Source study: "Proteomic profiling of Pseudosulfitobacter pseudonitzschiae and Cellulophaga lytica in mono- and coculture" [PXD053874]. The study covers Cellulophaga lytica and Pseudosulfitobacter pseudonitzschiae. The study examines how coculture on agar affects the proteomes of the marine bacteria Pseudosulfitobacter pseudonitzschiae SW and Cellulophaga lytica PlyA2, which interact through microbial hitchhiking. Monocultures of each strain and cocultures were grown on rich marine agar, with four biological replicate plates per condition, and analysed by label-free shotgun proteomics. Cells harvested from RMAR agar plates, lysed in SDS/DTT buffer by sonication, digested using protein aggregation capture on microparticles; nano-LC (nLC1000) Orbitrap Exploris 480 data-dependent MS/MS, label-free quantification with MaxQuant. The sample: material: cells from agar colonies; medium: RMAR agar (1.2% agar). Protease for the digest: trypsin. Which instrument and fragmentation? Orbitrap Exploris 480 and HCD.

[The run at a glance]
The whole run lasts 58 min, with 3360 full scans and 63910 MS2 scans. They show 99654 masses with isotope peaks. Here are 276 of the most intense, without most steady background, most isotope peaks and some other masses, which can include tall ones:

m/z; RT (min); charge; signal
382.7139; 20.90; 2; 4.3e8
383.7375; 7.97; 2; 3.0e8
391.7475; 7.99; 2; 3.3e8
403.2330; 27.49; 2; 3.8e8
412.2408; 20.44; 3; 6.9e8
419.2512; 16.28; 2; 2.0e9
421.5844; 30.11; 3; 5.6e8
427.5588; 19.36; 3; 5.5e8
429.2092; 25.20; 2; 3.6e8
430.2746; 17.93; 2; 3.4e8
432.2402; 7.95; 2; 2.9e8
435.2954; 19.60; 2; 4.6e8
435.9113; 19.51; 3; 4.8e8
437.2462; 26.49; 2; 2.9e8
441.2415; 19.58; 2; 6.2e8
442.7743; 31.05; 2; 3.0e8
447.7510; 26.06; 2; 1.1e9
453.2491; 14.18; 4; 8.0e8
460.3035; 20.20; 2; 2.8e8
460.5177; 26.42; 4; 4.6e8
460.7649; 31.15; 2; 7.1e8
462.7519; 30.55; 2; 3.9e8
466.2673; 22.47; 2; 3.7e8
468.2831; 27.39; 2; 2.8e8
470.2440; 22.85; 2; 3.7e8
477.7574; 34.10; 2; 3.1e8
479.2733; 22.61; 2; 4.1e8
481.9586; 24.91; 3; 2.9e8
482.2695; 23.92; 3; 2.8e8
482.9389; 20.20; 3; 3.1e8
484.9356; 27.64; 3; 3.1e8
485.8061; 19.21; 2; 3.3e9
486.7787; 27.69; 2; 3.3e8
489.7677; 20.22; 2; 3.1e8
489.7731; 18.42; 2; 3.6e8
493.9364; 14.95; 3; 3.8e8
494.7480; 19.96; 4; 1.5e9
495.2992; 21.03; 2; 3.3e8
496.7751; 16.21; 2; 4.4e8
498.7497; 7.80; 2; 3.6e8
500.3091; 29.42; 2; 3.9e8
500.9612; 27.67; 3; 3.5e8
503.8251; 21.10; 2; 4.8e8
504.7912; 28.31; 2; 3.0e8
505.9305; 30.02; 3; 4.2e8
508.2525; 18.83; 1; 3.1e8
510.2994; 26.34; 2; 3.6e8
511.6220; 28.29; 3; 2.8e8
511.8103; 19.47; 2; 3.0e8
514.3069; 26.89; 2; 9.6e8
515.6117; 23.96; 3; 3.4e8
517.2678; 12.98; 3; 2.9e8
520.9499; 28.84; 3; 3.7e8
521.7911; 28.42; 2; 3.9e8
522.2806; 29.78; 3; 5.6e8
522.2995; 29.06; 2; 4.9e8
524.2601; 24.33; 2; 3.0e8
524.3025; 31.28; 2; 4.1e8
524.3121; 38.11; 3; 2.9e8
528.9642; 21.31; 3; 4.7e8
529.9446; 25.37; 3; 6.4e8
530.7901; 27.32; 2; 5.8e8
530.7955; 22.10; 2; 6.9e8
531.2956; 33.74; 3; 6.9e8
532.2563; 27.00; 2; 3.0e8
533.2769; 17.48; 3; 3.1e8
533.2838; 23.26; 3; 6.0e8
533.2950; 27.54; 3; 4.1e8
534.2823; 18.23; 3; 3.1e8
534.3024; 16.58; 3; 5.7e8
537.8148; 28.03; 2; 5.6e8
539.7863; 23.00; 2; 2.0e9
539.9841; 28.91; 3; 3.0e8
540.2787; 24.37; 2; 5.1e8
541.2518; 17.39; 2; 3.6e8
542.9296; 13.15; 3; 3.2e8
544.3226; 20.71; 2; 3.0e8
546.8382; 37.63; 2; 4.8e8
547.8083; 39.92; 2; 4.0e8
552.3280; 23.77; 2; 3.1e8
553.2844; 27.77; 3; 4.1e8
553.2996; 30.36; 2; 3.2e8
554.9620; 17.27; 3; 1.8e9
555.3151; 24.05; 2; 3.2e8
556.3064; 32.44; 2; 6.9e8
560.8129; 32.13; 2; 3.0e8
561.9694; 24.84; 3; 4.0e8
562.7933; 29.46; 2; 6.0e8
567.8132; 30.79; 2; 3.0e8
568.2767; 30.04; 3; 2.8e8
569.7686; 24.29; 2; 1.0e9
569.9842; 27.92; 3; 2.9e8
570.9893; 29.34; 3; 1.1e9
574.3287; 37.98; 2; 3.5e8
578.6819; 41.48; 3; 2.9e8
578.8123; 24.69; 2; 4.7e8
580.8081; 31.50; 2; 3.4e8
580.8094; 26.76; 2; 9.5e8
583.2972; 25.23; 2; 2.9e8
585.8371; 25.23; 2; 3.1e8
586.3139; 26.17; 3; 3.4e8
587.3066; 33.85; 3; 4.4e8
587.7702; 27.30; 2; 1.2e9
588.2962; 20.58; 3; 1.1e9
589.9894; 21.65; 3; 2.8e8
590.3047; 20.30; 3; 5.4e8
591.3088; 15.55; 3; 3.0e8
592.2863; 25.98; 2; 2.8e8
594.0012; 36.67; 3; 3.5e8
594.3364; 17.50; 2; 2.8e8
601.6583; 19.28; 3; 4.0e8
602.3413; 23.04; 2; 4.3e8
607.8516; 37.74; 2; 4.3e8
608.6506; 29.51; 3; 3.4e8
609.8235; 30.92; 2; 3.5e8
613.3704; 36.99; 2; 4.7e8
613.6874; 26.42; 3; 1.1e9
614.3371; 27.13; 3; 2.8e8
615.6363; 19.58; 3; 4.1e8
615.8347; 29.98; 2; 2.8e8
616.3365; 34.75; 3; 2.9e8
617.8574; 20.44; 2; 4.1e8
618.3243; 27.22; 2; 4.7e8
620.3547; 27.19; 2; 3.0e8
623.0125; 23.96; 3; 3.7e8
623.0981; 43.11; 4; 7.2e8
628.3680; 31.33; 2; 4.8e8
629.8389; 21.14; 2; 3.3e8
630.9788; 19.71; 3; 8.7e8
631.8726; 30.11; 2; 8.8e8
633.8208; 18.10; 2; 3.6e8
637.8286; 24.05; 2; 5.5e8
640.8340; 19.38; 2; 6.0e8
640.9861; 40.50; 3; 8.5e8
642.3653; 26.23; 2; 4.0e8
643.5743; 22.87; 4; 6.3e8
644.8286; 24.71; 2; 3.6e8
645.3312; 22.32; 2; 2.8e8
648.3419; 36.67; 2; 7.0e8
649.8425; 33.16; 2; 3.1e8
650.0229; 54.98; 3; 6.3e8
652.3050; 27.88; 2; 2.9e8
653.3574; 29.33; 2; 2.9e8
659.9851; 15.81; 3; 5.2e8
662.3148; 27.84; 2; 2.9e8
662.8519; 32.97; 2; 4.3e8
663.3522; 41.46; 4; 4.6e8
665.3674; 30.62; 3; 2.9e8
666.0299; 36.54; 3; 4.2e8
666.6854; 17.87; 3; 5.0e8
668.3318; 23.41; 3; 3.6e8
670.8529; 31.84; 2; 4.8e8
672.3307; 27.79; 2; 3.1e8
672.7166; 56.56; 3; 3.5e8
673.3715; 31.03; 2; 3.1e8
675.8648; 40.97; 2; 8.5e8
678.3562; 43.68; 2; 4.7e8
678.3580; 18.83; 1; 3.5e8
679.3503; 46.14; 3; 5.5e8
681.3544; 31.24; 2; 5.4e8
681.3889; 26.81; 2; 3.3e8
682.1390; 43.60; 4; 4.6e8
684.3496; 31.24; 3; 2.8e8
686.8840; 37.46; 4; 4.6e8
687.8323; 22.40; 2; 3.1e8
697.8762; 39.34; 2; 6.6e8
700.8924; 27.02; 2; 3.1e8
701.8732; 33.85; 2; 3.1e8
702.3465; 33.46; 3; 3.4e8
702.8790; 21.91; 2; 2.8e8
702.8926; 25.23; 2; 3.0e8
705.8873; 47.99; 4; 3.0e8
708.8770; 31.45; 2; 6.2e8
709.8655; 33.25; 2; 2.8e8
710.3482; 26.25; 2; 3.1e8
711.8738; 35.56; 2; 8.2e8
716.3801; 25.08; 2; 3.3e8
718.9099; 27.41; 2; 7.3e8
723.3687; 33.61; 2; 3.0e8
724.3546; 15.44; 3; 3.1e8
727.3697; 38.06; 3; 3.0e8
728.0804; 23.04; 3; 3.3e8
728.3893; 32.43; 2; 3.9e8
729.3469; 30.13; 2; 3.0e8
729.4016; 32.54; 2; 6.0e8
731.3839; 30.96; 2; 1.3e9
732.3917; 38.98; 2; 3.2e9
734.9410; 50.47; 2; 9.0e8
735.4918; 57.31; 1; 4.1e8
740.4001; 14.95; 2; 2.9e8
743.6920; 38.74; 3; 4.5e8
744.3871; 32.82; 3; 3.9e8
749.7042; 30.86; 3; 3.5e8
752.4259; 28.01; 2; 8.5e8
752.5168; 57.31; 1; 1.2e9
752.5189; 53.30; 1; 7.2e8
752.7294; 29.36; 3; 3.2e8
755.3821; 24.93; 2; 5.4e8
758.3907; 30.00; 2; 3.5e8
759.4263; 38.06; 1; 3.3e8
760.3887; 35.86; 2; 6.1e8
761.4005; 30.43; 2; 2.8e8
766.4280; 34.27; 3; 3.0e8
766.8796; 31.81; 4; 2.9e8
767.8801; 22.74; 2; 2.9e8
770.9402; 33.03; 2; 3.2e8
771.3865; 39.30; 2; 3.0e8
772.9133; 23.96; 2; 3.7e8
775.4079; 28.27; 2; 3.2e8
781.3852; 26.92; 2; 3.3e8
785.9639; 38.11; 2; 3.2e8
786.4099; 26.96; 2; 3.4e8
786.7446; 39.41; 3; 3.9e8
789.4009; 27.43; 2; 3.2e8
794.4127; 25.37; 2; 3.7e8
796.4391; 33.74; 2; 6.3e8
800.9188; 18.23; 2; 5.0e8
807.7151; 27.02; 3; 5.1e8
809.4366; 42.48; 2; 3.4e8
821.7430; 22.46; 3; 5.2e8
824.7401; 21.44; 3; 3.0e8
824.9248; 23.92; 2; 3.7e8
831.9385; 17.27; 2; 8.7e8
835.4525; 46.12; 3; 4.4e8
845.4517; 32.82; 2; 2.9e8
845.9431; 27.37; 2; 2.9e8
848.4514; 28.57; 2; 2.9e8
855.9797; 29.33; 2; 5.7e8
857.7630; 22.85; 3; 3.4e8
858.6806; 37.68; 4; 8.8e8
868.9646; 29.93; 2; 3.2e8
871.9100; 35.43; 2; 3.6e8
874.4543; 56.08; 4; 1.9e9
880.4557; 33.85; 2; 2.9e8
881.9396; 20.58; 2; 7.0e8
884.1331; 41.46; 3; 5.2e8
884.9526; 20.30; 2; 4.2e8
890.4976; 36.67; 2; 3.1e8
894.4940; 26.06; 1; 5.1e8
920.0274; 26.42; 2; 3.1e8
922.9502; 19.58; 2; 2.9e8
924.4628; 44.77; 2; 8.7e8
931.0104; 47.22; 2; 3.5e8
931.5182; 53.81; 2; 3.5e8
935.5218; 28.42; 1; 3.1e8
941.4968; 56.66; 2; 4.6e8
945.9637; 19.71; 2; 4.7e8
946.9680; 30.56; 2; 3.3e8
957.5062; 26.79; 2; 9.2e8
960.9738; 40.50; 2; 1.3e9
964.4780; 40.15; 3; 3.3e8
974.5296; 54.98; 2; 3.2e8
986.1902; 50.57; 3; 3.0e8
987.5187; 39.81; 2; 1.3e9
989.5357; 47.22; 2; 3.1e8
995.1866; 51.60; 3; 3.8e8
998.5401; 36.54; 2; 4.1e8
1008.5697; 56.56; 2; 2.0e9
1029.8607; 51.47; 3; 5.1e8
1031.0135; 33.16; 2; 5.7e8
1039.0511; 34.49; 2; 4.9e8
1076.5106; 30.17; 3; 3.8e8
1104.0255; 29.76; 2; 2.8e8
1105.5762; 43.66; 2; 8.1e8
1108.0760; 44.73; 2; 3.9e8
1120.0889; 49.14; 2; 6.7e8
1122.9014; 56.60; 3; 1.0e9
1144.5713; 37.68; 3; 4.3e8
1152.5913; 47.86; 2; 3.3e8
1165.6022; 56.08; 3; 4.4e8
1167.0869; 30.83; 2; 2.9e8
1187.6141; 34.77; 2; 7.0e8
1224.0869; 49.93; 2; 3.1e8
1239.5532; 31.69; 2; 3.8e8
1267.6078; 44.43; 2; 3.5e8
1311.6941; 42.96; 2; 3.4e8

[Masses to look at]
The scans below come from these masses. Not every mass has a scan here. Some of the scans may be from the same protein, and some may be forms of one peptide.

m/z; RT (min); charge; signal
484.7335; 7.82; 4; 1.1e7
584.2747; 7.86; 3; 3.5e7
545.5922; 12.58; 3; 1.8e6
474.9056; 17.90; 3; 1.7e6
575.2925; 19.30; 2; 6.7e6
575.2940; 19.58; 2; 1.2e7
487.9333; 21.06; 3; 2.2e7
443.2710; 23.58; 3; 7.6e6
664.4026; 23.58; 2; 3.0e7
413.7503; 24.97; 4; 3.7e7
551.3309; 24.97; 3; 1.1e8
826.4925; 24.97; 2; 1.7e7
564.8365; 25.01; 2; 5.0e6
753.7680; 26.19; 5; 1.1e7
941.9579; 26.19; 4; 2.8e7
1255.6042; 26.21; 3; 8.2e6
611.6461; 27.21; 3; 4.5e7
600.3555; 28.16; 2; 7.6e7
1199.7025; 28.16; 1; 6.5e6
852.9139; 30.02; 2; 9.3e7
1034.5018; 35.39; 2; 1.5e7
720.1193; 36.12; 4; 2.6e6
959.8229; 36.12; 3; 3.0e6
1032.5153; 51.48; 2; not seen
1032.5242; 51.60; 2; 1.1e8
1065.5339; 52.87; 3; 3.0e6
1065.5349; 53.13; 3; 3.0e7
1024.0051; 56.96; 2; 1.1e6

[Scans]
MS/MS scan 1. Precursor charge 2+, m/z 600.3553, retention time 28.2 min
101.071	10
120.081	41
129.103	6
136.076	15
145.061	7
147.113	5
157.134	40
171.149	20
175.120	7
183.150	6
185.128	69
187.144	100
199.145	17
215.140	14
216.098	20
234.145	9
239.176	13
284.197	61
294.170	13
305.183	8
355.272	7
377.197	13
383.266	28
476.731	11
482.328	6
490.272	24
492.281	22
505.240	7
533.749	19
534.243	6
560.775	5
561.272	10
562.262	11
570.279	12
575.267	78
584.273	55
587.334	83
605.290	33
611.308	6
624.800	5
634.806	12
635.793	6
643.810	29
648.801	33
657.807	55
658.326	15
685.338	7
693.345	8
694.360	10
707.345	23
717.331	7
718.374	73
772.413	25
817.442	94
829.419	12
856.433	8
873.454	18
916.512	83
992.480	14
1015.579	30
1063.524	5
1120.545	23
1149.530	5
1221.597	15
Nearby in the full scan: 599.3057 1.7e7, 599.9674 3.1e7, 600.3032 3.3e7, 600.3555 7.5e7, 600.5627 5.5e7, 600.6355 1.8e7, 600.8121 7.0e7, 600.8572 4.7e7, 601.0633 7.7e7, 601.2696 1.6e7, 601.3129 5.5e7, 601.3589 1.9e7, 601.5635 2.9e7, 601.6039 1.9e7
Peak labels:
mz,ion
129.10,y1-H2O
147.11,y1
157.13,a2
185.13,b2
234.15,y2
284.20,b3
305.18,y3
355.27,a4
383.27,b4
605.29,y6
718.37,y7
817.44,y8
916.51,y9
1015.58,y10
Best match: ALVVVLDNAASK
Chance of being right: 99%
Likely interfering peptide: TISGAFTGAYAEHPFTK (3+), giving b2 215.14, y4 492.28, y7 829.42, y8 992.48, y9 1063.52, y10 1120.55, y11 1221.60

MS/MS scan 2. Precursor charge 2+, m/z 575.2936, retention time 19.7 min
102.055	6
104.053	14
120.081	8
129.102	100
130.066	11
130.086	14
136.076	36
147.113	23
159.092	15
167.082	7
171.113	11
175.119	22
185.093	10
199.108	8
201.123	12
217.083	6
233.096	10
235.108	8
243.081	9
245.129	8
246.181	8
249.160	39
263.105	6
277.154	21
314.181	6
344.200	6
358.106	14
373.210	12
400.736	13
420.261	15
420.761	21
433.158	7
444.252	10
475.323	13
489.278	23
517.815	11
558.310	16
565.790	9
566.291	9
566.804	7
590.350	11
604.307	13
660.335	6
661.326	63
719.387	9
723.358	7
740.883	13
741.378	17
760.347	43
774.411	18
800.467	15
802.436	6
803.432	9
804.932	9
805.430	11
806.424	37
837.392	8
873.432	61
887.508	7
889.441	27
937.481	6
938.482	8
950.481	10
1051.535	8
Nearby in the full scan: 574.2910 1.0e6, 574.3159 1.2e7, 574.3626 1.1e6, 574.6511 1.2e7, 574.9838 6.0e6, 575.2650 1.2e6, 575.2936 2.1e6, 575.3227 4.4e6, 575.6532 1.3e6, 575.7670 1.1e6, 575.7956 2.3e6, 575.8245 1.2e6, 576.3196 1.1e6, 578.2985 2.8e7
Peak labels:
mz,ion
102.06,imm. E
129.10,y1-H2O
130.09,y1-NH3
136.08,imm. Y
147.11,y1
249.16,a2
277.15,b2
373.21,y3
566.29,prec-H2O++
760.35,y7
873.43,y8
Best match: YLIGENSPEK
Chance of being right: 80%
Next best: something else [20%]
Likely interfering peptide: EMDLGDGSAVR (2+), giving y1 175.12, y5 489.28, y6 604.31, y7 661.33, y8 774.41, y9 889.44

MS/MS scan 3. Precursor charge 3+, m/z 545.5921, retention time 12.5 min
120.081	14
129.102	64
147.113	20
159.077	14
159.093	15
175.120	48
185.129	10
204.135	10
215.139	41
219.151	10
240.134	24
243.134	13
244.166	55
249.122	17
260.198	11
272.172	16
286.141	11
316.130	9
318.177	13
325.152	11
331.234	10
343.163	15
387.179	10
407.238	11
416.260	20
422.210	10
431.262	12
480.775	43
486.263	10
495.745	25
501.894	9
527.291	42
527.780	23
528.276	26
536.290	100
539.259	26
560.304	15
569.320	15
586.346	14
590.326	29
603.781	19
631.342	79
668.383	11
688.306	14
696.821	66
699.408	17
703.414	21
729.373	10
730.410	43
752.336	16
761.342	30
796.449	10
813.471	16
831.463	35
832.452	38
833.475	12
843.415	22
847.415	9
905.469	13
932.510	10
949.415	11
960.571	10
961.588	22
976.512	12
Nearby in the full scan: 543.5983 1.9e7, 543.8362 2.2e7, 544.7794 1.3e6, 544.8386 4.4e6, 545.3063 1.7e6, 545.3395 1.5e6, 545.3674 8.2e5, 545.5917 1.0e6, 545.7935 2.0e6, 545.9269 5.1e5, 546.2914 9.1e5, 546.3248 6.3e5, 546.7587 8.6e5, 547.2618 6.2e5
Peak labels:
mz,ion
159.09,imm. W
175.12,y1
215.14,a2
243.13,b2
539.26,y8++
603.78,y9++
688.31,y10-NH3++
696.82,y10++
752.34,y11-H2O++
761.34,y11++
949.42,y7
Best match: LEWEKENDC[+71.0371]NKR
Chance of being right: 90%
Likely interfering peptide: TGTTVAEINGK (2+), giving y1 147.11, b2 159.08, y2 204.14, y3 318.18, y4 431.26, y5 560.30, y6 631.34, y7 730.41, y8 831.46, y9 932.51

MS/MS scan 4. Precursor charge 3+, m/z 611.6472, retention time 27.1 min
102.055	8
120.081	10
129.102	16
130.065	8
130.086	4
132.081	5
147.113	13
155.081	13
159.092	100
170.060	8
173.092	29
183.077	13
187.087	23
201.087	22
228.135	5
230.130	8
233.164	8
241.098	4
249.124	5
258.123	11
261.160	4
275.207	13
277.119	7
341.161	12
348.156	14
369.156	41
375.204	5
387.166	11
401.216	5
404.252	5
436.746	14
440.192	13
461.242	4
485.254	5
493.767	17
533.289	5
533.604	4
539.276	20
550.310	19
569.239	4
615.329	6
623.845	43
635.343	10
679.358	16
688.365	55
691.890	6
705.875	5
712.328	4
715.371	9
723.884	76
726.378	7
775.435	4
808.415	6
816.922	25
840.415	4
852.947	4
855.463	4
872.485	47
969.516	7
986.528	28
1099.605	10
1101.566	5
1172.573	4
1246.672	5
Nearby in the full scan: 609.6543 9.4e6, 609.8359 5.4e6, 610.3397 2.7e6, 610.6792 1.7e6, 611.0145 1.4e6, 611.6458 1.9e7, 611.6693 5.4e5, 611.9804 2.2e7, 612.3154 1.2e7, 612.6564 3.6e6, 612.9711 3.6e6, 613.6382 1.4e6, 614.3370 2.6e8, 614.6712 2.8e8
Peak labels:
mz,ion
102.06,a1
120.08,imm. F
129.10,y1-H2O
130.09,y1-NH3
147.11,y1
159.09,imm. W
173.09,a2
183.08,b2-H2O
201.09,b2
228.14,internal-IN
230.13,internal-AW-CO
233.16,internal-FI-CO
249.12,internal-EF-CO
258.12,internal-AW
261.16,internal-FI
275.21,y2
277.12,internal-EF
348.16,internal-AEF
369.16,b3-H2O
375.20,internal-FIN
387.17,b3
404.25,y3
436.75,y7++
440.19,b4-H2O
461.24,internal-AEFI
485.25,y8-NH3++
493.77,y8++
533.29,y4
550.31,y9++
569.24,b5-H2O
615.33,y10-NH3++
623.85,y10++
679.36,y11-H2O++
688.37,y11++
715.37,y12-NH3++
723.88,y12++
726.38,internal-PNKEEK
775.44,y6
808.42,y13-NH3++
816.92,y13++
855.46,y7-NH3
872.49,y7
986.53,y8
1099.61,y9
1246.67,y10
Best match: EAWAEFINPNKEEKK
Chance of being right: 99%

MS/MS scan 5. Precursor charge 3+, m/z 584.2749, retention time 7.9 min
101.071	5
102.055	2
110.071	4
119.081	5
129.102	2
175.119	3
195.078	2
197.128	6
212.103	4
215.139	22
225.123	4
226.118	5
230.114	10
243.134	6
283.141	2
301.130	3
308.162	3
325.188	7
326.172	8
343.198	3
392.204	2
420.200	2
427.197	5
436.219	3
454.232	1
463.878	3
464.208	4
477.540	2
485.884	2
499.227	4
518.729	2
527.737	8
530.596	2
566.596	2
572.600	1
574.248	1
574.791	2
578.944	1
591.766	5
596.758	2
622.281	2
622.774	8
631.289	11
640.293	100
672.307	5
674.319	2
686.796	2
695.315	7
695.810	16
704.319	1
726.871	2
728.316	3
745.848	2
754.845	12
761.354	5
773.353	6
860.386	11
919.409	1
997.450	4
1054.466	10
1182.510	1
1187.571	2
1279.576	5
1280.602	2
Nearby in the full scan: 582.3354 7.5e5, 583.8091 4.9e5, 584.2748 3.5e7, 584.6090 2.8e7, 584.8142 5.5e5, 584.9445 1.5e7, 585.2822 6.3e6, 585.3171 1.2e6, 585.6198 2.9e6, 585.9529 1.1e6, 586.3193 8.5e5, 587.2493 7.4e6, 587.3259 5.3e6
Peak labels:
mz,ion
101.07,imm. Q
102.06,a1
110.07,imm. H
175.12,y1
212.10,internal-TQ-H2O
215.14,a2
225.12,b2-H2O
226.12,internal-QP
230.11,internal-TQ
243.13,b2
283.14,internal-PQG
325.19,internal-LTQ-H2O
326.17,b3-H2O
343.20,internal-LTQ
420.20,internal-PQGH
454.23,b4-H2O
499.23,y9++
518.73,y10-H2O++
527.74,y10++
591.77,y11++
631.29,y12-H2O++
640.29,y12++
672.31,y6
695.32,y13-H2O++
695.81,y13-NH3++
704.32,y13++
754.85,y14++
773.35,y7
860.39,y8
997.45,y9
1054.47,y10
1279.58,y12
Best match: ELTQPQGHSTSGSHER
Chance of being right: 99%

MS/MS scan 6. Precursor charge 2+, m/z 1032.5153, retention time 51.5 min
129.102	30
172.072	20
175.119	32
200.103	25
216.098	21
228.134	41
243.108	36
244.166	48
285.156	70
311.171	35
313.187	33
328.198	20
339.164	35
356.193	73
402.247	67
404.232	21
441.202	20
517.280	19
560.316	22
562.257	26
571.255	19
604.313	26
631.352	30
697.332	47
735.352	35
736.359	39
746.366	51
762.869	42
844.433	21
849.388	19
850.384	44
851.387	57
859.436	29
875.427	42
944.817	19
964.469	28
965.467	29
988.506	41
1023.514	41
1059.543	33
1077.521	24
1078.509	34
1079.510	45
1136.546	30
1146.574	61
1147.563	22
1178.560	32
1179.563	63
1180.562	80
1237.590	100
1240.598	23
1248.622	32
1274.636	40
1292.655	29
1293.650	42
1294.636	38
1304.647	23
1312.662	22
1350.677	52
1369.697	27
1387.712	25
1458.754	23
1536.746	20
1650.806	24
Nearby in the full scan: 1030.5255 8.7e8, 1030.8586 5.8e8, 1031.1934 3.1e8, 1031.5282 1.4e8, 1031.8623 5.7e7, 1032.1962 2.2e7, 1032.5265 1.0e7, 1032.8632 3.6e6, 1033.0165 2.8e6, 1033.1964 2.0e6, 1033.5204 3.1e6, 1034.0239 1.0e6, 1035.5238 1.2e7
Peak labels:
mz,ion
129.10,y1-H2O
200.10,b2
244.17,y2
313.19,b3
697.33,b6-NH3
859.44,y7
1023.51,prec-H2O++
1136.55,y9
1237.59,y10
1350.68,y11
1536.75,y12
1650.81,y13
Best match: QALTNWITNYLNEMQPK
Chance of being right: 99%

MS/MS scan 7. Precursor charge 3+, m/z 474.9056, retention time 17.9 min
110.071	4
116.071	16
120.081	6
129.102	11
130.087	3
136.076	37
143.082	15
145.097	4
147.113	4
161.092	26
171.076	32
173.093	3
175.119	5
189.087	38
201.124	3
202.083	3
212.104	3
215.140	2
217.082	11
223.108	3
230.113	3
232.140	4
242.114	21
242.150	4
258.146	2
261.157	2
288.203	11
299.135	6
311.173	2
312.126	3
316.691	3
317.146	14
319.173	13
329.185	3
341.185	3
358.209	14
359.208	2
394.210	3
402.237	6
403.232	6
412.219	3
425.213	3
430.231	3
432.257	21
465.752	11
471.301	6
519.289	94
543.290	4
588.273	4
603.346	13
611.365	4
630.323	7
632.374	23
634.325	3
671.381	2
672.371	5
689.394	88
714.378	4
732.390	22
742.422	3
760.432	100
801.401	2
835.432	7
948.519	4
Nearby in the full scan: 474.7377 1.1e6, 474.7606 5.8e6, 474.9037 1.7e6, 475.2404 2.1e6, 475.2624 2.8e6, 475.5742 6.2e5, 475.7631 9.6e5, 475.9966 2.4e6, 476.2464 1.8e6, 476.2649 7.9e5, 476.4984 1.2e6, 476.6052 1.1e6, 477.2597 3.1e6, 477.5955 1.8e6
Peak labels:
mz,ion
110.07,imm. H
129.10,y1-H2O
130.09,y1-NH3
136.08,imm. Y
147.11,y1
223.11,a2
261.16,y2
341.19,y3-NH3
358.21,y3
465.75,y8-H2O++
471.30,y4
543.29,y9++
588.27,b5
630.32,y11++
672.37,y6
835.43,y7
948.52,y8
Best match: YSSHLYSNLPNK
Chance of being right: 90%

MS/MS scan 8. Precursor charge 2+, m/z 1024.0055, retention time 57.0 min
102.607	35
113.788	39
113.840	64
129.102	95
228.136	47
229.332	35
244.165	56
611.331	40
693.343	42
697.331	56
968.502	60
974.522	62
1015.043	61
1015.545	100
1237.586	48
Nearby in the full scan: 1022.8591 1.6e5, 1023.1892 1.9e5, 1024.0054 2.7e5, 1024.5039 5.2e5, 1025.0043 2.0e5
Peak labels:
mz,ion
129.10,y1-H2O
244.17,y2
697.33,b6
968.50,y16++
1237.59,y10
Best match: [Gln->pyro-Glu]-QALTNWITNYLNEMQPK
Chance of being right: 90%

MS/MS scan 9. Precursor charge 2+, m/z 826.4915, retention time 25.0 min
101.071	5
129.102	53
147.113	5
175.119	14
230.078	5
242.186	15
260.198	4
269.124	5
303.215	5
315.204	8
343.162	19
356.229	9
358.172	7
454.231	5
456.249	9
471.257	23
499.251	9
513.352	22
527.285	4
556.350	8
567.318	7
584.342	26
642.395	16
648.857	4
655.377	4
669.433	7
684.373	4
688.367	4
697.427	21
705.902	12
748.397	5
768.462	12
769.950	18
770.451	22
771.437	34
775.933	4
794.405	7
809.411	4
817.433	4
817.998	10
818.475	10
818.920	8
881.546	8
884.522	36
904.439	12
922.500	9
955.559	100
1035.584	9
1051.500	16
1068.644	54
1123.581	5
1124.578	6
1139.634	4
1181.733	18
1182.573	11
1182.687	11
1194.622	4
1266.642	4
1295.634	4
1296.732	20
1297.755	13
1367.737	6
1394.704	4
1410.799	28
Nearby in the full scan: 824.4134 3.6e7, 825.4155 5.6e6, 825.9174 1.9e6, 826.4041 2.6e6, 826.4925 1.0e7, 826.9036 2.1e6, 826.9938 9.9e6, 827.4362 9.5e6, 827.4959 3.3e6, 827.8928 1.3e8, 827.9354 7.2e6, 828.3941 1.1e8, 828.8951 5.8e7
Peak labels:
mz,ion
175.12,y1
230.08,internal-ND
242.19,b2
303.22,y2
343.16,internal-NDL
356.23,b3
454.23,b4-NH3
456.25,internal-NDLI
471.26,b4
513.35,y4
556.35,a5
567.32,b5-NH3
584.34,b5
642.40,y5
669.43,a6
697.43,b6
705.90,y12++
768.46,b7
769.95,y13++
770.45,y13++ isotope
771.44,y6
881.55,b8
884.52,y7
955.56,y8
1068.64,y9
1139.63,b10
1181.73,y10
1410.80,y12
Best match: IKNDLIAIEEPIKR
Chance of being right: 99%
Likely interfering peptide: GTQANFLKEQYNLK (2+), giving y1 147.11, y2 260.20, b4 358.17, y6 794.41, y7 922.50, y8 1035.58, y11 1367.74

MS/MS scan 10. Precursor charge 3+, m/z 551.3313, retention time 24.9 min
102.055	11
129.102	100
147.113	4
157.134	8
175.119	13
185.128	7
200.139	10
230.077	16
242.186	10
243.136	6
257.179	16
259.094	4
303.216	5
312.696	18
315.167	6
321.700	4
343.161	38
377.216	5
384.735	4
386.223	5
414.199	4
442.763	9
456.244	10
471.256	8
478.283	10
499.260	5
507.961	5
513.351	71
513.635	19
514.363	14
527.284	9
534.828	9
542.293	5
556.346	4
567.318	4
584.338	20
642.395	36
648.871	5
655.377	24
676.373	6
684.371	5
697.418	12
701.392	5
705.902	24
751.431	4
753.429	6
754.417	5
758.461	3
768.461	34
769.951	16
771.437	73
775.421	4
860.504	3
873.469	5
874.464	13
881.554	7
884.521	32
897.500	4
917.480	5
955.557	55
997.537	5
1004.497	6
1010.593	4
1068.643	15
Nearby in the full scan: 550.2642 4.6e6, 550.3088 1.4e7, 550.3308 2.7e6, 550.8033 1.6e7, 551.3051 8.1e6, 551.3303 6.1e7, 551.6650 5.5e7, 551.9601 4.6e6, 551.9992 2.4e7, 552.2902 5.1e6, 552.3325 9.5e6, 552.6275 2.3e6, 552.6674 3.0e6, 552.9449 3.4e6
Same neutral mass as scan 9, in a different charge state and at about the same time. The peaks in common include that scan's y4, y5, y6, y7, y8, y9, y12++ and y13++.
Peak labels:
mz,ion
102.06,imm. E
157.13,internal-IA-CO
175.12,y1
185.13,internal-IA
200.14,y3-NH3++
230.08,internal-ND
242.19,b2
243.14,internal-IE
257.18,y4++
259.09,internal-EE
303.22,y2
312.70,y5-H2O++
321.70,y5++
343.16,internal-NDL
377.22,y6-H2O++
384.74,b7++
386.22,y6++
442.76,y7++
456.24,internal-NDLI
471.26,b4
478.28,y8++
513.35,y4
513.64,y13+++
534.83,y9++
556.35,a5
567.32,b5-NH3
584.34,b5
642.40,y5
705.90,y12++
751.43,b7-NH3
753.43,y6-H2O
754.42,y6-NH3
768.46,b7
769.95,y13++
771.44,y6
881.55,b8
884.52,y7
955.56,y8
1010.59,b9
1068.64,y9
Best match: IKNDLIAIEEPIKR
Chance of being right: 99%

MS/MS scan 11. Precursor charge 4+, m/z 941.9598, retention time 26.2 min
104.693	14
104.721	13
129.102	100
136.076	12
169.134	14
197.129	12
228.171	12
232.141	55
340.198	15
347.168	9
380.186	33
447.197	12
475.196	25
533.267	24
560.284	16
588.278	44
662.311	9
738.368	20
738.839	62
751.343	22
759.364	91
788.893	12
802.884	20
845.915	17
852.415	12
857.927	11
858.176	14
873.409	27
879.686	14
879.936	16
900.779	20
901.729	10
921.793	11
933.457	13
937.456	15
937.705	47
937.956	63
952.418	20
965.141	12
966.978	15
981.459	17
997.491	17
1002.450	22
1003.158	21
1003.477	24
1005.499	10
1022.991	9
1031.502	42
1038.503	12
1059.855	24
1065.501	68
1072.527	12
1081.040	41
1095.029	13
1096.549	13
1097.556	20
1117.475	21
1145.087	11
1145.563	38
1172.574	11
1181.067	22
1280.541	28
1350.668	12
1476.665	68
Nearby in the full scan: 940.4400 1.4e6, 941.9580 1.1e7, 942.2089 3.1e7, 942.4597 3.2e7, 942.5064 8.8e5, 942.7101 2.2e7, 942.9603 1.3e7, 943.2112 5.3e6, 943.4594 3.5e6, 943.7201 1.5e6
Peak labels:
mz,ion
136.08,imm. Y
169.13,internal-PV-CO
197.13,internal-PV
228.17,internal-VK
232.14,y2
340.20,internal-PNK
347.17,y3
380.19,y7++
447.20,a4
475.20,b4
533.27,y5
560.28,a5
588.28,b5
662.31,y6
738.37,b13++
738.84,y13++
751.34,b6
759.36,y7
788.89,b14++
802.88,y14++
845.92,b15++
852.42,y15++
873.41,y8
900.78,y24+++
921.79,b24+++
937.46,prec-H2O++++
937.71,prec-NH3++++
937.96,prec-NH3++++ isotope
952.42,b8
966.98,b17++
981.46,y17++
1002.45,y9
1005.50,y27+++
1022.99,b18-NH3++
1031.50,b18++
1059.86,y28+++
1065.50,b9
1072.53,b19-NH3++
1081.04,b19++
1095.03,y19++
1097.56,y29+++
1117.48,y10
1145.09,b20++
1181.07,y21++
1280.54,y11
1350.67,y24++
1476.67,y13
Best match: YSSHLYSNLPNKATNIEEVKPVYDENPESVDGR
Chance of being right: 99%

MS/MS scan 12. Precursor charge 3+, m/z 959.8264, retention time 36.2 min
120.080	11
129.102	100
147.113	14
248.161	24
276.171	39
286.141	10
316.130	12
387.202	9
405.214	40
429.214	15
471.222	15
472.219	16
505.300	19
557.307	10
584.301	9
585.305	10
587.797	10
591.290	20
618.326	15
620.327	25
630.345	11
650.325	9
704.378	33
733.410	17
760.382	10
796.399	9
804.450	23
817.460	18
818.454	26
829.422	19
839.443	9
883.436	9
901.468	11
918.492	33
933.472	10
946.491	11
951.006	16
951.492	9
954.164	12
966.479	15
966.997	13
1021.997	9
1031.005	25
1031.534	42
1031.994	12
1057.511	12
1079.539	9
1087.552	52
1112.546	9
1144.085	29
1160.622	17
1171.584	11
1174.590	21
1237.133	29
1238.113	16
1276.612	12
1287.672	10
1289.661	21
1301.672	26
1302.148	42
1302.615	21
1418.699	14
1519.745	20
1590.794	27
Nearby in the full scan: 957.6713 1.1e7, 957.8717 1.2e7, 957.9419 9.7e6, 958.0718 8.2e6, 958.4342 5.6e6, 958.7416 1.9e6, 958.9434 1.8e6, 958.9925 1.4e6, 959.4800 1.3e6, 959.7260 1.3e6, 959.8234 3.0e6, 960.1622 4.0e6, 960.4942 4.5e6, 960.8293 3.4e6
Peak labels:
mz,ion
120.08,imm. F
129.10,y1-H2O
147.11,y1
248.16,y2
276.17,b2
316.13,internal-EW
387.20,b3-H2O
405.21,b3
429.21,internal-EWI
471.22,internal-IENN
505.30,y4
557.31,internal-KEWI
587.80,b9++
591.29,b4
620.33,y5
704.38,b5
733.41,y6
760.38,y13++
804.45,y7
817.46,b6
901.47,y8-NH3
918.49,y8
946.49,b7
954.16,prec-NH3+++
966.48,y17++
1022.00,y18-H2O++
1031.01,y18++
1087.55,y19++
1144.09,y20++
1160.62,y10
1174.59,b9
1237.13,y21++
1287.67,b10
1289.66,y11
1301.67,y22++
1418.70,y12
1519.75,y13
1590.79,y14
Best match: FKEWIIENNIATEEELNAIDKETK
Chance of being right: 99%

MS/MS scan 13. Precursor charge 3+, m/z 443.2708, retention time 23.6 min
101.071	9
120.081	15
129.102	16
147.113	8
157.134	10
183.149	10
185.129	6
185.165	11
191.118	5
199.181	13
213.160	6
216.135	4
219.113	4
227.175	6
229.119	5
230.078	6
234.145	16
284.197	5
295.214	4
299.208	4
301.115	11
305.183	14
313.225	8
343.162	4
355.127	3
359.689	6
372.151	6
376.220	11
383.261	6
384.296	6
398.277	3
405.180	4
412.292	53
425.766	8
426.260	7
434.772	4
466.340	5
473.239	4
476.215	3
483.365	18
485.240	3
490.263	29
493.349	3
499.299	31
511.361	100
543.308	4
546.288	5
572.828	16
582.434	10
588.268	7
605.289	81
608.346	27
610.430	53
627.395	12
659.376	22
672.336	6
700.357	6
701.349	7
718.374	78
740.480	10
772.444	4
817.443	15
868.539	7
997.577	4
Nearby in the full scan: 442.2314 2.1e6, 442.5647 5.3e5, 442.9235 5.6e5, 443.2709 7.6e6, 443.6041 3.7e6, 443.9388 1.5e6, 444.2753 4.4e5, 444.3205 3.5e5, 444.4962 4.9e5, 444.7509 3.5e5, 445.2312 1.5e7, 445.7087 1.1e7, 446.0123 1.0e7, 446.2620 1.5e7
Compared with scan 1, the neutral mass is about 128.09 Da heavier. Recurring here: scan 1's y1, y2, y3, y6, y7 and y8. Moved by the same mass: that scan's b2 to 313.23 (b3 here), b3 to 412.29 (b4 here), b4 to 511.36 (b5 here).
Peak labels:
mz,ion
129.10,y1-H2O
147.11,y1
185.17,internal-LV-CO
213.16,internal-LV
216.14,y2-H2O
229.12,internal-LD
230.08,internal-DN
234.15,y2
284.20,internal-ALV
295.21,b3-H2O
301.12,internal-DNA
305.18,y3
313.23,b3
343.16,internal-LDN
359.69,y7++
372.15,internal-DNAA
376.22,y4
384.30,a4
412.29,b4
473.24,y5-NH3
483.37,a5
490.26,y5
493.35,b5-H2O
511.36,b5
582.43,a6
588.27,y6-NH3
605.29,y6
610.43,b6
700.36,y7-H2O
701.35,y7-NH3
718.37,y7
817.44,y8
997.58,y10-H2O
Best match: KALVVVLDNAASK
Chance of being right: 99%
Likely interfering peptide: IAFEQIKPQVR (3+), giving b2 185.13, y4 499.30, y5 627.40, y6 740.48, y7 868.54

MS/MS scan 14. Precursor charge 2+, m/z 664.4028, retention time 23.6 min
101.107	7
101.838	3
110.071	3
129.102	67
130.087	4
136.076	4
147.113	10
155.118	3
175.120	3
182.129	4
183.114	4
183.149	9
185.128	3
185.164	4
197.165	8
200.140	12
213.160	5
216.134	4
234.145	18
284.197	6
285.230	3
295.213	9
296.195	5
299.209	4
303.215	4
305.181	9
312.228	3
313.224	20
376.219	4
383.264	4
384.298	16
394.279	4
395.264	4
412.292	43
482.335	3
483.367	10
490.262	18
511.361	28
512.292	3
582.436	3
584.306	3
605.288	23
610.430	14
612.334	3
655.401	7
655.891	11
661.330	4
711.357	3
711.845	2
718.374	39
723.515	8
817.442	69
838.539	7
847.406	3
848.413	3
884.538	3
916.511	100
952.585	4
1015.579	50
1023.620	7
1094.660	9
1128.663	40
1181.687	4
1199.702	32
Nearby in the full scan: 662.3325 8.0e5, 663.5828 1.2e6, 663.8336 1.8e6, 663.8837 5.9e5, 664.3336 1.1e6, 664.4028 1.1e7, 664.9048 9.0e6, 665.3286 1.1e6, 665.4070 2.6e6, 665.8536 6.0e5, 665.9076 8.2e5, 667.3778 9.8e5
The same neutral mass as scan 13, at another charge and at about the same time. Recurring here: that scan's y1, y2, y3, y4, y5, y6, y7 and y8.
Peak labels:
mz,ion
101.11,a1
129.10,y1-H2O
130.09,y1-NH3
147.11,y1
182.13,b2-H2O
183.11,b2-NH3
185.13,internal-AL
185.16,internal-LV-CO
200.14,b2
213.16,internal-LV
216.13,y2-H2O
234.15,y2
284.20,internal-ALV
285.23,a3
295.21,b3-H2O
296.20,b3-NH3
305.18,y3
312.23,internal-LVV
313.22,b3
376.22,y4
383.26,internal-ALVV
384.30,a4
394.28,b4-H2O
395.26,b4-NH3
412.29,b4
483.37,a5
490.26,y5
511.36,b5
582.44,a6
605.29,y6
610.43,b6
655.40,prec-H2O++
655.89,prec-NH3++
718.37,y7
723.52,b7
817.44,y8
838.54,b8
916.51,y9
952.59,b9
1015.58,y10
1023.62,b10
1094.66,b11
1128.66,y11
1181.69,b12
1199.70,y12
Best match: KALVVVLDNAASK
Chance of being right: 99%

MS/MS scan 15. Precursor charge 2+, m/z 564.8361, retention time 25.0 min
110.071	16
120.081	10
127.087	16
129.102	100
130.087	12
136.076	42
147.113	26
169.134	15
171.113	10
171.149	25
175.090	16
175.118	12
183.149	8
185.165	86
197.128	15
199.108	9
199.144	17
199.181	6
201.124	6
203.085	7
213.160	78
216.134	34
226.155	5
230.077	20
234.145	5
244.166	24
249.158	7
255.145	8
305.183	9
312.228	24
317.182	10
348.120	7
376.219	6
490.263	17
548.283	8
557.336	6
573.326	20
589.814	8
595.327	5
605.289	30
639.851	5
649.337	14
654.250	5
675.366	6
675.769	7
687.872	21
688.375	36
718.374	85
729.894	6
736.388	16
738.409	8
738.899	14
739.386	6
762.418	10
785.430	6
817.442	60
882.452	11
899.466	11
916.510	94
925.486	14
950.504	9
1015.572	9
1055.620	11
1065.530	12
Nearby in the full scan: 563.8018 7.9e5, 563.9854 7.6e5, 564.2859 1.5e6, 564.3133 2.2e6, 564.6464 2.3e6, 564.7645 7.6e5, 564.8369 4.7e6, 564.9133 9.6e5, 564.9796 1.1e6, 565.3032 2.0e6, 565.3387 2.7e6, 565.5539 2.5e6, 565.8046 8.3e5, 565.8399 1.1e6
Compared with scan 1, this peptide measures about 71.04 Da lighter. The peaks in common include scan 1's y1, y2, y3, y6, y7, y8, y9 and y10. Moved by the same mass: that scan's b3 to 213.16 (b2 here), b4 to 312.23 (b3 here).
Peak labels:
mz,ion
129.10,y1-H2O
130.09,y1-NH3
147.11,y1
171.15,internal-VV-CO
185.17,a2
199.14,internal-VV
213.16,b2
216.13,y2-H2O
230.08,internal-DN
234.15,y2
305.18,y3
312.23,b3
376.22,y4
490.26,y5
605.29,y6
718.37,y7
817.44,y8
916.51,y9
1015.57,y10
Best match: LVVVLDNAASK
Chance of being right: 99%

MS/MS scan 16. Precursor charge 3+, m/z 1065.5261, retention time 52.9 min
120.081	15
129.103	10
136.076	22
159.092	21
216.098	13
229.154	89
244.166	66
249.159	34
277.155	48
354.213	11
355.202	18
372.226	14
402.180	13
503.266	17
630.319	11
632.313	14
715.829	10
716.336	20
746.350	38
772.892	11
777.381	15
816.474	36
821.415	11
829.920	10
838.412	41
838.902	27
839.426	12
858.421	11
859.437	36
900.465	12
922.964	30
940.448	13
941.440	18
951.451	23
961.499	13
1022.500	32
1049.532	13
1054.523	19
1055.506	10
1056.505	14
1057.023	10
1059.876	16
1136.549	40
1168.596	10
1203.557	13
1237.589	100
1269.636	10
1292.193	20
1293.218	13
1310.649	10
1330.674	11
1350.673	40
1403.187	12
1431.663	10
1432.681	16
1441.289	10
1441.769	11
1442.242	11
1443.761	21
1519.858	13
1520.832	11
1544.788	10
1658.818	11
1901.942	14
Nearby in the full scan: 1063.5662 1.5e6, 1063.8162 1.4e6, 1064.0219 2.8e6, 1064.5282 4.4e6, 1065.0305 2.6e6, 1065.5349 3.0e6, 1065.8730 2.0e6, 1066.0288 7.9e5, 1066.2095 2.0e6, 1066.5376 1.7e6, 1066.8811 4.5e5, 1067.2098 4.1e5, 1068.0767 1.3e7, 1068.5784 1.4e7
Relative to scan 6, this peptide measures about 1130.54 Da heavier. The peaks in common include that scan's y2, y7, y9, y10 and y11.
Peak labels:
mz,ion
129.10,y1-H2O
136.08,imm. Y
159.09,imm. W
216.10,internal-TN
244.17,y2
249.16,a2
277.16,b2
354.21,y3-H2O
355.20,y3-NH3
372.23,y3
402.18,internal-TNW
503.27,y4
630.32,b11++
632.31,y5
746.35,y6
772.89,b14++
777.38,b7
821.42,b15-NH3++
829.92,b15++
859.44,y7
922.96,b16++
1022.50,y8
1059.88,prec-NH3+++
1136.55,y9
1168.60,b20++
1237.59,y10
1330.67,b12
1350.67,y11
1403.19,y24++
1443.76,b13
1544.79,b14
1658.82,b15
Best match: YLIGENSPEKQALTNWITNYLNEMQPK
Chance of being right: 90%

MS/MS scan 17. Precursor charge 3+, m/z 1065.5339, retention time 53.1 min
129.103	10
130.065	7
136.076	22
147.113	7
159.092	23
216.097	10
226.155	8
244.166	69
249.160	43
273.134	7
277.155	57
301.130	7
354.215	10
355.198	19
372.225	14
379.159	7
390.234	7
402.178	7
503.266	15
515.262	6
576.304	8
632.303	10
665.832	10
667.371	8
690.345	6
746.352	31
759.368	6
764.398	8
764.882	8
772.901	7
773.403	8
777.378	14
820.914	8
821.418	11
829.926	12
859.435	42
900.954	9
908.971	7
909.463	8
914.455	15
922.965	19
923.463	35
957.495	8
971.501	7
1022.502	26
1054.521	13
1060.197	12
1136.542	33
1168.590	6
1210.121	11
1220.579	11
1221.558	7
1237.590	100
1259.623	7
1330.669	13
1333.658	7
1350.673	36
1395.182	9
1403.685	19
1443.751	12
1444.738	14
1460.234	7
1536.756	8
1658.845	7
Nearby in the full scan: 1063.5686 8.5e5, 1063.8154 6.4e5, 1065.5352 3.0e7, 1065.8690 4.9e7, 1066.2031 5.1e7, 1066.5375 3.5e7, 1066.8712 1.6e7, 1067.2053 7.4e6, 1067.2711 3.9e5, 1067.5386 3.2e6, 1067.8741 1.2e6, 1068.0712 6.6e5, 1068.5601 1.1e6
The same precursor as scan 16 and at about the same time. Recurring here: that scan's y4, y5, y6, y7, y8, y9, y10 and y11.
Peak labels:
mz,ion
129.10,y1-H2O
136.08,imm. Y
147.11,y1
159.09,imm. W
216.10,internal-TN
226.16,y2-H2O
244.17,y2
249.16,a2
273.13,internal-NW-CO
277.16,b2
301.13,internal-NW
354.22,y3-H2O
355.20,y3-NH3
372.23,y3
379.16,internal-TNY
402.18,internal-TNW
503.27,y4
515.26,internal-LTNW
576.30,b5
632.30,y5
665.83,b12++
690.35,b6
746.35,y6
759.37,b7-H2O
772.90,b14++
773.40,b14++ isotope
777.38,b7
820.91,b15-H2O++
821.42,b15-NH3++
829.93,b15++
859.44,y7
914.46,b16-NH3++
922.97,b16++
923.46,b16++ isotope
1022.50,y8
1136.54,y9
1168.59,b20++
1237.59,y10
1259.62,b11
1330.67,b12
1333.66,y11-NH3
1350.67,y11
1403.69,b24-NH3++
1443.75,b13
1536.76,y12
1658.85,b15
Best match: YLIGENSPEKQALTNWITNYLNEMQPK
Chance of being right: 99%

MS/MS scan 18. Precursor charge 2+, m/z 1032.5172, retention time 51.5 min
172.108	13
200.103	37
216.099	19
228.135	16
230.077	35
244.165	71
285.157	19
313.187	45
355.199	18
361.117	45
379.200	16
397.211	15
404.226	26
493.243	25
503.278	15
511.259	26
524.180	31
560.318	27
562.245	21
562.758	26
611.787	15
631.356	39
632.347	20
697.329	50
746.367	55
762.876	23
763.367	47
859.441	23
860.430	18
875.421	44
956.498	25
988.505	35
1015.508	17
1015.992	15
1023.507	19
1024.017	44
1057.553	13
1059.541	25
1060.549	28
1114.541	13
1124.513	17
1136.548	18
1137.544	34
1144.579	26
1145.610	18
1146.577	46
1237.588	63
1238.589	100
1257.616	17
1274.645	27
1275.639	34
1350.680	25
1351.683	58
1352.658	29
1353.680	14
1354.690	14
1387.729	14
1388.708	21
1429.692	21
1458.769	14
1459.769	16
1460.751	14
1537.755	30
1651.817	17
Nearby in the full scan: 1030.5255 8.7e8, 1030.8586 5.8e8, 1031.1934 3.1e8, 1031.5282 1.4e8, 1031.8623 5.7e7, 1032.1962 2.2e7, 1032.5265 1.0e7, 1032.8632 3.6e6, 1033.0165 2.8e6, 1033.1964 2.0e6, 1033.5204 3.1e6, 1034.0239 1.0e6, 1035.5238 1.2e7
Same precursor as scan 6 and at about the same time. Recurring here: scan 6's b2, b3, y2, y7, y9, y10 and y11.
Peak labels:
mz,ion
172.11,a2
200.10,b2
244.17,y2
313.19,b3
355.20,y3-NH3
397.21,b4-NH3
697.33,b6-NH3
859.44,y7
1023.51,prec-H2O++
1024.02,prec-H2O++ isotope
1136.55,y9
1237.59,y10
1350.68,y11
Best match: QALTNWITNYLNEMQPK
Chance of being right: 90%

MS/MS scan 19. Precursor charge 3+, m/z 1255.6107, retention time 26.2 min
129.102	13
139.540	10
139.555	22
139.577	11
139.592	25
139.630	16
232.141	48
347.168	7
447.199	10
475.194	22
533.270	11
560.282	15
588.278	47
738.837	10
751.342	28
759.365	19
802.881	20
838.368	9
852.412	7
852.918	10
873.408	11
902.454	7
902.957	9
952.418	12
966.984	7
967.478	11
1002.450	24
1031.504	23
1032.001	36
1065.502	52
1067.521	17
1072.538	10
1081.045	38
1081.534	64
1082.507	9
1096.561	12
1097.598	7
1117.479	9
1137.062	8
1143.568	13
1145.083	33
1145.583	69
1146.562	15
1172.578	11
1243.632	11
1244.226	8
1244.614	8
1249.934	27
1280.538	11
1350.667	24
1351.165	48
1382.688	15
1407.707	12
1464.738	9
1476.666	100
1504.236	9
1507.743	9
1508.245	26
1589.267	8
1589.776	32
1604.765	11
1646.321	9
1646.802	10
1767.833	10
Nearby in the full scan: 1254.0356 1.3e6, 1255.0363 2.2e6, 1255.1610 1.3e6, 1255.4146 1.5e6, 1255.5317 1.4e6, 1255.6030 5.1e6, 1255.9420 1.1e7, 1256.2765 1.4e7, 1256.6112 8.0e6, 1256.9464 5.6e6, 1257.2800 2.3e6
The same neutral mass as scan 11, at another charge and at about the same time. The peaks in common include that scan's y9, y10, y11, y13, y13++, y14++, y15++ and y24++.
Peak labels:
mz,ion
232.14,y2
347.17,y3
447.20,a4
475.19,b4
533.27,y5
560.28,a5
588.28,b5
738.84,y13++
751.34,b6
759.37,y7
802.88,y14++
838.37,b7
852.41,y15++
852.92,y15++ isotope
873.41,y8
902.45,b16++
902.96,b16++ isotope
952.42,b8
966.98,b17++
967.48,b17++ isotope
1002.45,y9
1031.50,b18++
1032.00,b18++ isotope
1065.50,b9
1117.48,y10
1145.08,b20++
1145.58,b20++ isotope
1249.93,prec-NH3+++
1280.54,y11
1350.67,y24++
1351.17,y24++ isotope
1476.67,y13
1507.74,y27++
1508.25,y27++ isotope
1589.27,y28++
1604.77,y14
Best match: YSSHLYSNLPNKATNIEEVKPVYDENPESVDGR
Chance of being right: 99%

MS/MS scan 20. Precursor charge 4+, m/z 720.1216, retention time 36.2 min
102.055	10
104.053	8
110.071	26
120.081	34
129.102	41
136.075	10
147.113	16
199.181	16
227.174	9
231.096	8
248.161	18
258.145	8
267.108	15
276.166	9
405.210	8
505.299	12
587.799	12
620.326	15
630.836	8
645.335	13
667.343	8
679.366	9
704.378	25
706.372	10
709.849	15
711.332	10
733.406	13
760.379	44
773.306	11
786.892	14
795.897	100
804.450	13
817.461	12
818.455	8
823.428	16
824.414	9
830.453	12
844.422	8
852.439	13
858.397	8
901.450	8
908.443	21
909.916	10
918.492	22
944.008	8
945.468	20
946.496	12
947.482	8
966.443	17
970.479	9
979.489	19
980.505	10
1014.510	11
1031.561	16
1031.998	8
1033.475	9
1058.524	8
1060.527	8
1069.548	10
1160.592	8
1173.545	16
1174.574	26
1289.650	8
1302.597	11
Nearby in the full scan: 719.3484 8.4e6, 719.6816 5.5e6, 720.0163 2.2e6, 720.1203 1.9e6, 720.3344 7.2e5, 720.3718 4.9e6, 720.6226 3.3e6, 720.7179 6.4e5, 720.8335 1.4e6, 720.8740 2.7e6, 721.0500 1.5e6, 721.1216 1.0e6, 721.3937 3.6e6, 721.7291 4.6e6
Same neutral mass as scan 12, in a different charge state and at about the same time. The peaks in common include scan 12's y2, y4, y5, y6, y7, y8, y11 and y13++.
Peak labels:
mz,ion
102.06,imm. E
120.08,imm. F
129.10,y1-H2O
147.11,y1
199.18,internal-II-CO
227.17,internal-II
231.10,internal-TE
248.16,y2
258.15,internal-KE
276.17,b2
405.21,b3
505.30,y4
587.80,b9++
620.33,y5
645.34,y11++
704.38,b5
709.85,y12++
733.41,y6
760.38,y13++
786.89,y14-H2O++
795.90,y14++
804.45,y7
817.46,b6
852.44,y15++
901.45,y8-NH3
918.49,y8
946.50,b7
980.51,b16++
1031.56,y9
1060.53,b8
1174.57,b9
1289.65,y11
Best match: FKEWIIENNIATEEELNAIDKETK
Chance of being right: 99%

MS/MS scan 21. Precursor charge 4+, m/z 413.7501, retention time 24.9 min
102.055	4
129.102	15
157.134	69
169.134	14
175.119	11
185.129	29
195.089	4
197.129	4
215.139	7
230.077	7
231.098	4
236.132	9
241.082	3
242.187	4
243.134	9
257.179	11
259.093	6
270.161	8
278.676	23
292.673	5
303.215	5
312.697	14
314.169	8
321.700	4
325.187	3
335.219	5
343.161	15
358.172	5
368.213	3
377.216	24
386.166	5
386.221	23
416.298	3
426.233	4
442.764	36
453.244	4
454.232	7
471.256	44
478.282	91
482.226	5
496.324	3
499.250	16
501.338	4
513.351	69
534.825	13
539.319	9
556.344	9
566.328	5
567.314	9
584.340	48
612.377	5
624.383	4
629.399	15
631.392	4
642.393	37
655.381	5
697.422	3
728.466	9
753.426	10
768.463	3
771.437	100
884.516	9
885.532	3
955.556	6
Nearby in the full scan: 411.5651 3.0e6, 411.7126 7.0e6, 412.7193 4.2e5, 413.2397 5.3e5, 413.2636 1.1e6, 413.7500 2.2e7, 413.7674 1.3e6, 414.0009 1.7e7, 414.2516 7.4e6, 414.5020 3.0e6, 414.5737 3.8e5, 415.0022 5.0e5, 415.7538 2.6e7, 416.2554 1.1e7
The same neutral mass as scan 10, in a different charge state and at about the same time. Recurring here: that scan's y5++, y6, y6++, y7, y7++, y8, y8++ and y9++.
Peak labels:
mz,ion
102.06,imm. E
157.13,internal-IA-CO
175.12,y1
185.13,internal-IA
215.14,internal-IE-CO
230.08,internal-ND
231.10,internal-EE-CO
236.13,b4++
241.08,internal-EE-H2O
242.19,b2
243.13,internal-IE
257.18,y4++
259.09,internal-EE
292.67,b5++
303.22,y2
312.70,y5-H2O++
314.17,internal-AIE
321.70,y5++
343.16,internal-NDL
358.17,internal-KND
377.22,y6-H2O++
386.22,y6++
416.30,y3
442.76,y7++
453.24,b4-H2O
454.23,b4-NH3
471.26,b4
478.28,y8++
496.32,y4-NH3
513.35,y4
534.83,y9++
556.34,a5
566.33,b5-H2O
567.31,b5-NH3
584.34,b5
624.38,y5-H2O
642.39,y5
697.42,b6
753.43,y6-H2O
768.46,b7
771.44,y6
884.52,y7
955.56,y8
Best match: IKNDLIAIEEPIKR
Chance of being right: 99%

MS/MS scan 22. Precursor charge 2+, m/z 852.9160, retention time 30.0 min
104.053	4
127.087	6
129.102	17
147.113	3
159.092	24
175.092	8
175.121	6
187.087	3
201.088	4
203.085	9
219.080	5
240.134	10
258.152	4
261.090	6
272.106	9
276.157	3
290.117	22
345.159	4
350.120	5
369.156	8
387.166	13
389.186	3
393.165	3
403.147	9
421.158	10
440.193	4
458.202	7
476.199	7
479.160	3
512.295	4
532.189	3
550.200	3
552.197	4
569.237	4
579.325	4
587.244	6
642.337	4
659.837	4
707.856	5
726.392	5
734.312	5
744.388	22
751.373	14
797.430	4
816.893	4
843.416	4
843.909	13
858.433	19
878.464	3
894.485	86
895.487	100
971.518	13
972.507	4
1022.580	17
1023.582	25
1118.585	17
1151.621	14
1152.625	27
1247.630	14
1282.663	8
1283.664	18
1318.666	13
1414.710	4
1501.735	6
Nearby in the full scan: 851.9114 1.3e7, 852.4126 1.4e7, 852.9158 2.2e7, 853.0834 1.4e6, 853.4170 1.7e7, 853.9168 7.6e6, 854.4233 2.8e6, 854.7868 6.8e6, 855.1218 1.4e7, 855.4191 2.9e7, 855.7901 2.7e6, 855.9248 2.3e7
Compared with scan 4, this peptide measures about 128.10 Da lighter. The peaks in common include scan 4's b2, b3 and y1. Shifted by that mass: that scan's y3 to 276.16 (y2 here), y7 to 744.39 (y6 here), y8 to 858.43 (y7 here), y9 to 971.52 (y8 here), y10 to 1118.59 (y9 here).
Peak labels:
mz,ion
129.10,y1-H2O
147.11,y1
159.09,imm. W
201.09,b2
276.16,y2
369.16,b3-H2O
387.17,b3
440.19,b4-H2O
458.20,b4
569.24,b5-H2O
587.24,b5
659.84,y11++
734.31,b6
744.39,y6
843.91,prec-H2O++
858.43,y7
971.52,y8
1118.59,y9
1247.63,y10
1318.67,y11
Best match: EAWAEFINPNKEEK
Chance of being right: 99%
Likely interfering peptide: AMSMMEKPAFYQLR (2+), giving b2 203.09, b3 290.12, b4 421.16, b5 552.20, y4 579.33, y5 726.39, y6 797.43, y7 894.49, y8 1022.58, y9 1151.62, y10 1282.66

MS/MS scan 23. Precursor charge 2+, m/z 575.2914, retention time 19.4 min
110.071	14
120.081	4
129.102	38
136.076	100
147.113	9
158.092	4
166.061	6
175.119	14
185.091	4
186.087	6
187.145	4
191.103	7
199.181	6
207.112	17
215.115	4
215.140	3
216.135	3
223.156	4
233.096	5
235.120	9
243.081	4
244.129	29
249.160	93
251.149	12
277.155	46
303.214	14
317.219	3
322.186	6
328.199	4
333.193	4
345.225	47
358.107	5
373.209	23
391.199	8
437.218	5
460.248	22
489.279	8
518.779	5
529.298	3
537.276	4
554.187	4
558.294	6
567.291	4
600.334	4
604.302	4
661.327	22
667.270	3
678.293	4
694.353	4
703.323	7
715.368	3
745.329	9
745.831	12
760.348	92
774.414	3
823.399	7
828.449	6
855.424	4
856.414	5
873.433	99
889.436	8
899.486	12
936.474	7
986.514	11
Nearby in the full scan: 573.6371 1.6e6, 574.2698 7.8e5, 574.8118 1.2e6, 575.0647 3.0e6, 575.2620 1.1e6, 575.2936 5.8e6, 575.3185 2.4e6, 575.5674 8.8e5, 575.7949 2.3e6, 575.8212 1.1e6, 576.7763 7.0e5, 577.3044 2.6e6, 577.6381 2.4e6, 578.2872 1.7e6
Peak labels:
mz,ion
129.10,y1-H2O
136.08,imm. Y
147.11,y1
185.09,internal-SP
249.16,a2
277.16,b2
373.21,y3
437.22,y8++
558.29,b5-H2O
703.32,y6
760.35,y7
855.42,y8-H2O
856.41,b8-H2O
873.43,y8
986.51,y9
Best match: YLIGENSPEK
Chance of being right: 90%
Likely interfering peptide: EMDLGDGSAVR (2+), giving y1 175.12, y3 345.23, y5 489.28, y6 604.30, y7 661.33, y8 774.41, y9 889.44

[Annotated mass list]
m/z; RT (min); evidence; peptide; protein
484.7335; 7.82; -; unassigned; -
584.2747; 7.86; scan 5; ELTQPQGHSTSGSHER; 3-methyl-2-oxobutanoate dehydrogenase (2-methylpropanoyl-transferring) (F0RB19)
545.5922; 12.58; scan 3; LEWEKENDC[+71.0371]NKR; 3-methyl-2-oxobutanoate dehydrogenase (2-methylpropanoyl-transferring) (F0RB19)
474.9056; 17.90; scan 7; YSSHLYSNLPNK; 3-methyl-2-oxobutanoate dehydrogenase (2-methylpropanoyl-transferring) (F0RB19)
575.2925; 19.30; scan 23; YLIGENSPEK; 3-methyl-2-oxobutanoate dehydrogenase (2-methylpropanoyl-transferring) (F0RB19)
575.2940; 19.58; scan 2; YLIGENSPEK (uncertain); 3-methyl-2-oxobutanoate dehydrogenase (2-methylpropanoyl-transferring) (F0RB19), if the peptide is right
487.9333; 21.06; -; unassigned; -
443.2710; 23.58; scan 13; KALVVVLDNAASK; 3-methyl-2-oxobutanoate dehydrogenase (2-methylpropanoyl-transferring) (F0RB19)
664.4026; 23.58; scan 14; KALVVVLDNAASK; 3-methyl-2-oxobutanoate dehydrogenase (2-methylpropanoyl-transferring) (F0RB19)
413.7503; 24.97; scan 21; IKNDLIAIEEPIKR; 3-methyl-2-oxobutanoate dehydrogenase (2-methylpropanoyl-transferring) (F0RB19)
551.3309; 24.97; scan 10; IKNDLIAIEEPIKR; 3-methyl-2-oxobutanoate dehydrogenase (2-methylpropanoyl-transferring) (F0RB19)
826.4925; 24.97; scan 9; IKNDLIAIEEPIKR; 3-methyl-2-oxobutanoate dehydrogenase (2-methylpropanoyl-transferring) (F0RB19)
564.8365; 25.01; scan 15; LVVVLDNAASK; 3-methyl-2-oxobutanoate dehydrogenase (2-methylpropanoyl-transferring) (F0RB19)
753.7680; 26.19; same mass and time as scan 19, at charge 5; YSSHLYSNLPNKATNIEEVKPVYDENPESVDGR; 3-methyl-2-oxobutanoate dehydrogenase (2-methylpropanoyl-transferring) (F0RB19)
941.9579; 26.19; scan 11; YSSHLYSNLPNKATNIEEVKPVYDENPESVDGR; 3-methyl-2-oxobutanoate dehydrogenase (2-methylpropanoyl-transferring) (F0RB19)
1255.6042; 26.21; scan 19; YSSHLYSNLPNKATNIEEVKPVYDENPESVDGR; 3-methyl-2-oxobutanoate dehydrogenase (2-methylpropanoyl-transferring) (F0RB19)
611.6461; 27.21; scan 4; EAWAEFINPNKEEKK; 3-methyl-2-oxobutanoate dehydrogenase (2-methylpropanoyl-transferring) (F0RB19)
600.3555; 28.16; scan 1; ALVVVLDNAASK; 3-methyl-2-oxobutanoate dehydrogenase (2-methylpropanoyl-transferring) (F0RB19)
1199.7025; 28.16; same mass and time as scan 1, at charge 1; ALVVVLDNAASK; 3-methyl-2-oxobutanoate dehydrogenase (2-methylpropanoyl-transferring) (F0RB19)
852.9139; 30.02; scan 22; EAWAEFINPNKEEK; 3-methyl-2-oxobutanoate dehydrogenase (2-methylpropanoyl-transferring) (F0RB19)
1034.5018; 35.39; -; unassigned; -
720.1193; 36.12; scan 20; FKEWIIENNIATEEELNAIDKETK; 3-methyl-2-oxobutanoate dehydrogenase (2-methylpropanoyl-transferring) (F0RB19)
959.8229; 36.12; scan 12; FKEWIIENNIATEEELNAIDKETK; 3-methyl-2-oxobutanoate dehydrogenase (2-methylpropanoyl-transferring) (F0RB19)
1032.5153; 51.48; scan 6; QALTNWITNYLNEMQPK; 3-methyl-2-oxobutanoate dehydrogenase (2-methylpropanoyl-transferring) (F0RB19)
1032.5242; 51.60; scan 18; QALTNWITNYLNEMQPK; 3-methyl-2-oxobutanoate dehydrogenase (2-methylpropanoyl-transferring) (F0RB19)
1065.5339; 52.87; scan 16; YLIGENSPEKQALTNWITNYLNEMQPK; 3-methyl-2-oxobutanoate dehydrogenase (2-methylpropanoyl-transferring) (F0RB19)
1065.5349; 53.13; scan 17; YLIGENSPEKQALTNWITNYLNEMQPK; 3-methyl-2-oxobutanoate dehydrogenase (2-methylpropanoyl-transferring) (F0RB19)
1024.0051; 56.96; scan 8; [Gln->pyro-Glu]-QALTNWITNYLNEMQPK; 3-methyl-2-oxobutanoate dehydrogenase (2-methylpropanoyl-transferring) (F0RB19)

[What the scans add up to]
- Scans 1, 3, 4, 5, 6, 7, 8, 9, 10, 11, 12, 13, 14, 15, 16, 17, 18, 19, 20, 21, 22 and 23: 14 peptides of 3-methyl-2-oxobutanoate dehydrogenase (2-methylpropanoyl-transferring) (Celly_2779, F0RB19). These scans cover residues 286-301, 308-343, 352-378, 388-401 and 413-472 of its 803 residues. Scan 2 may belong here too.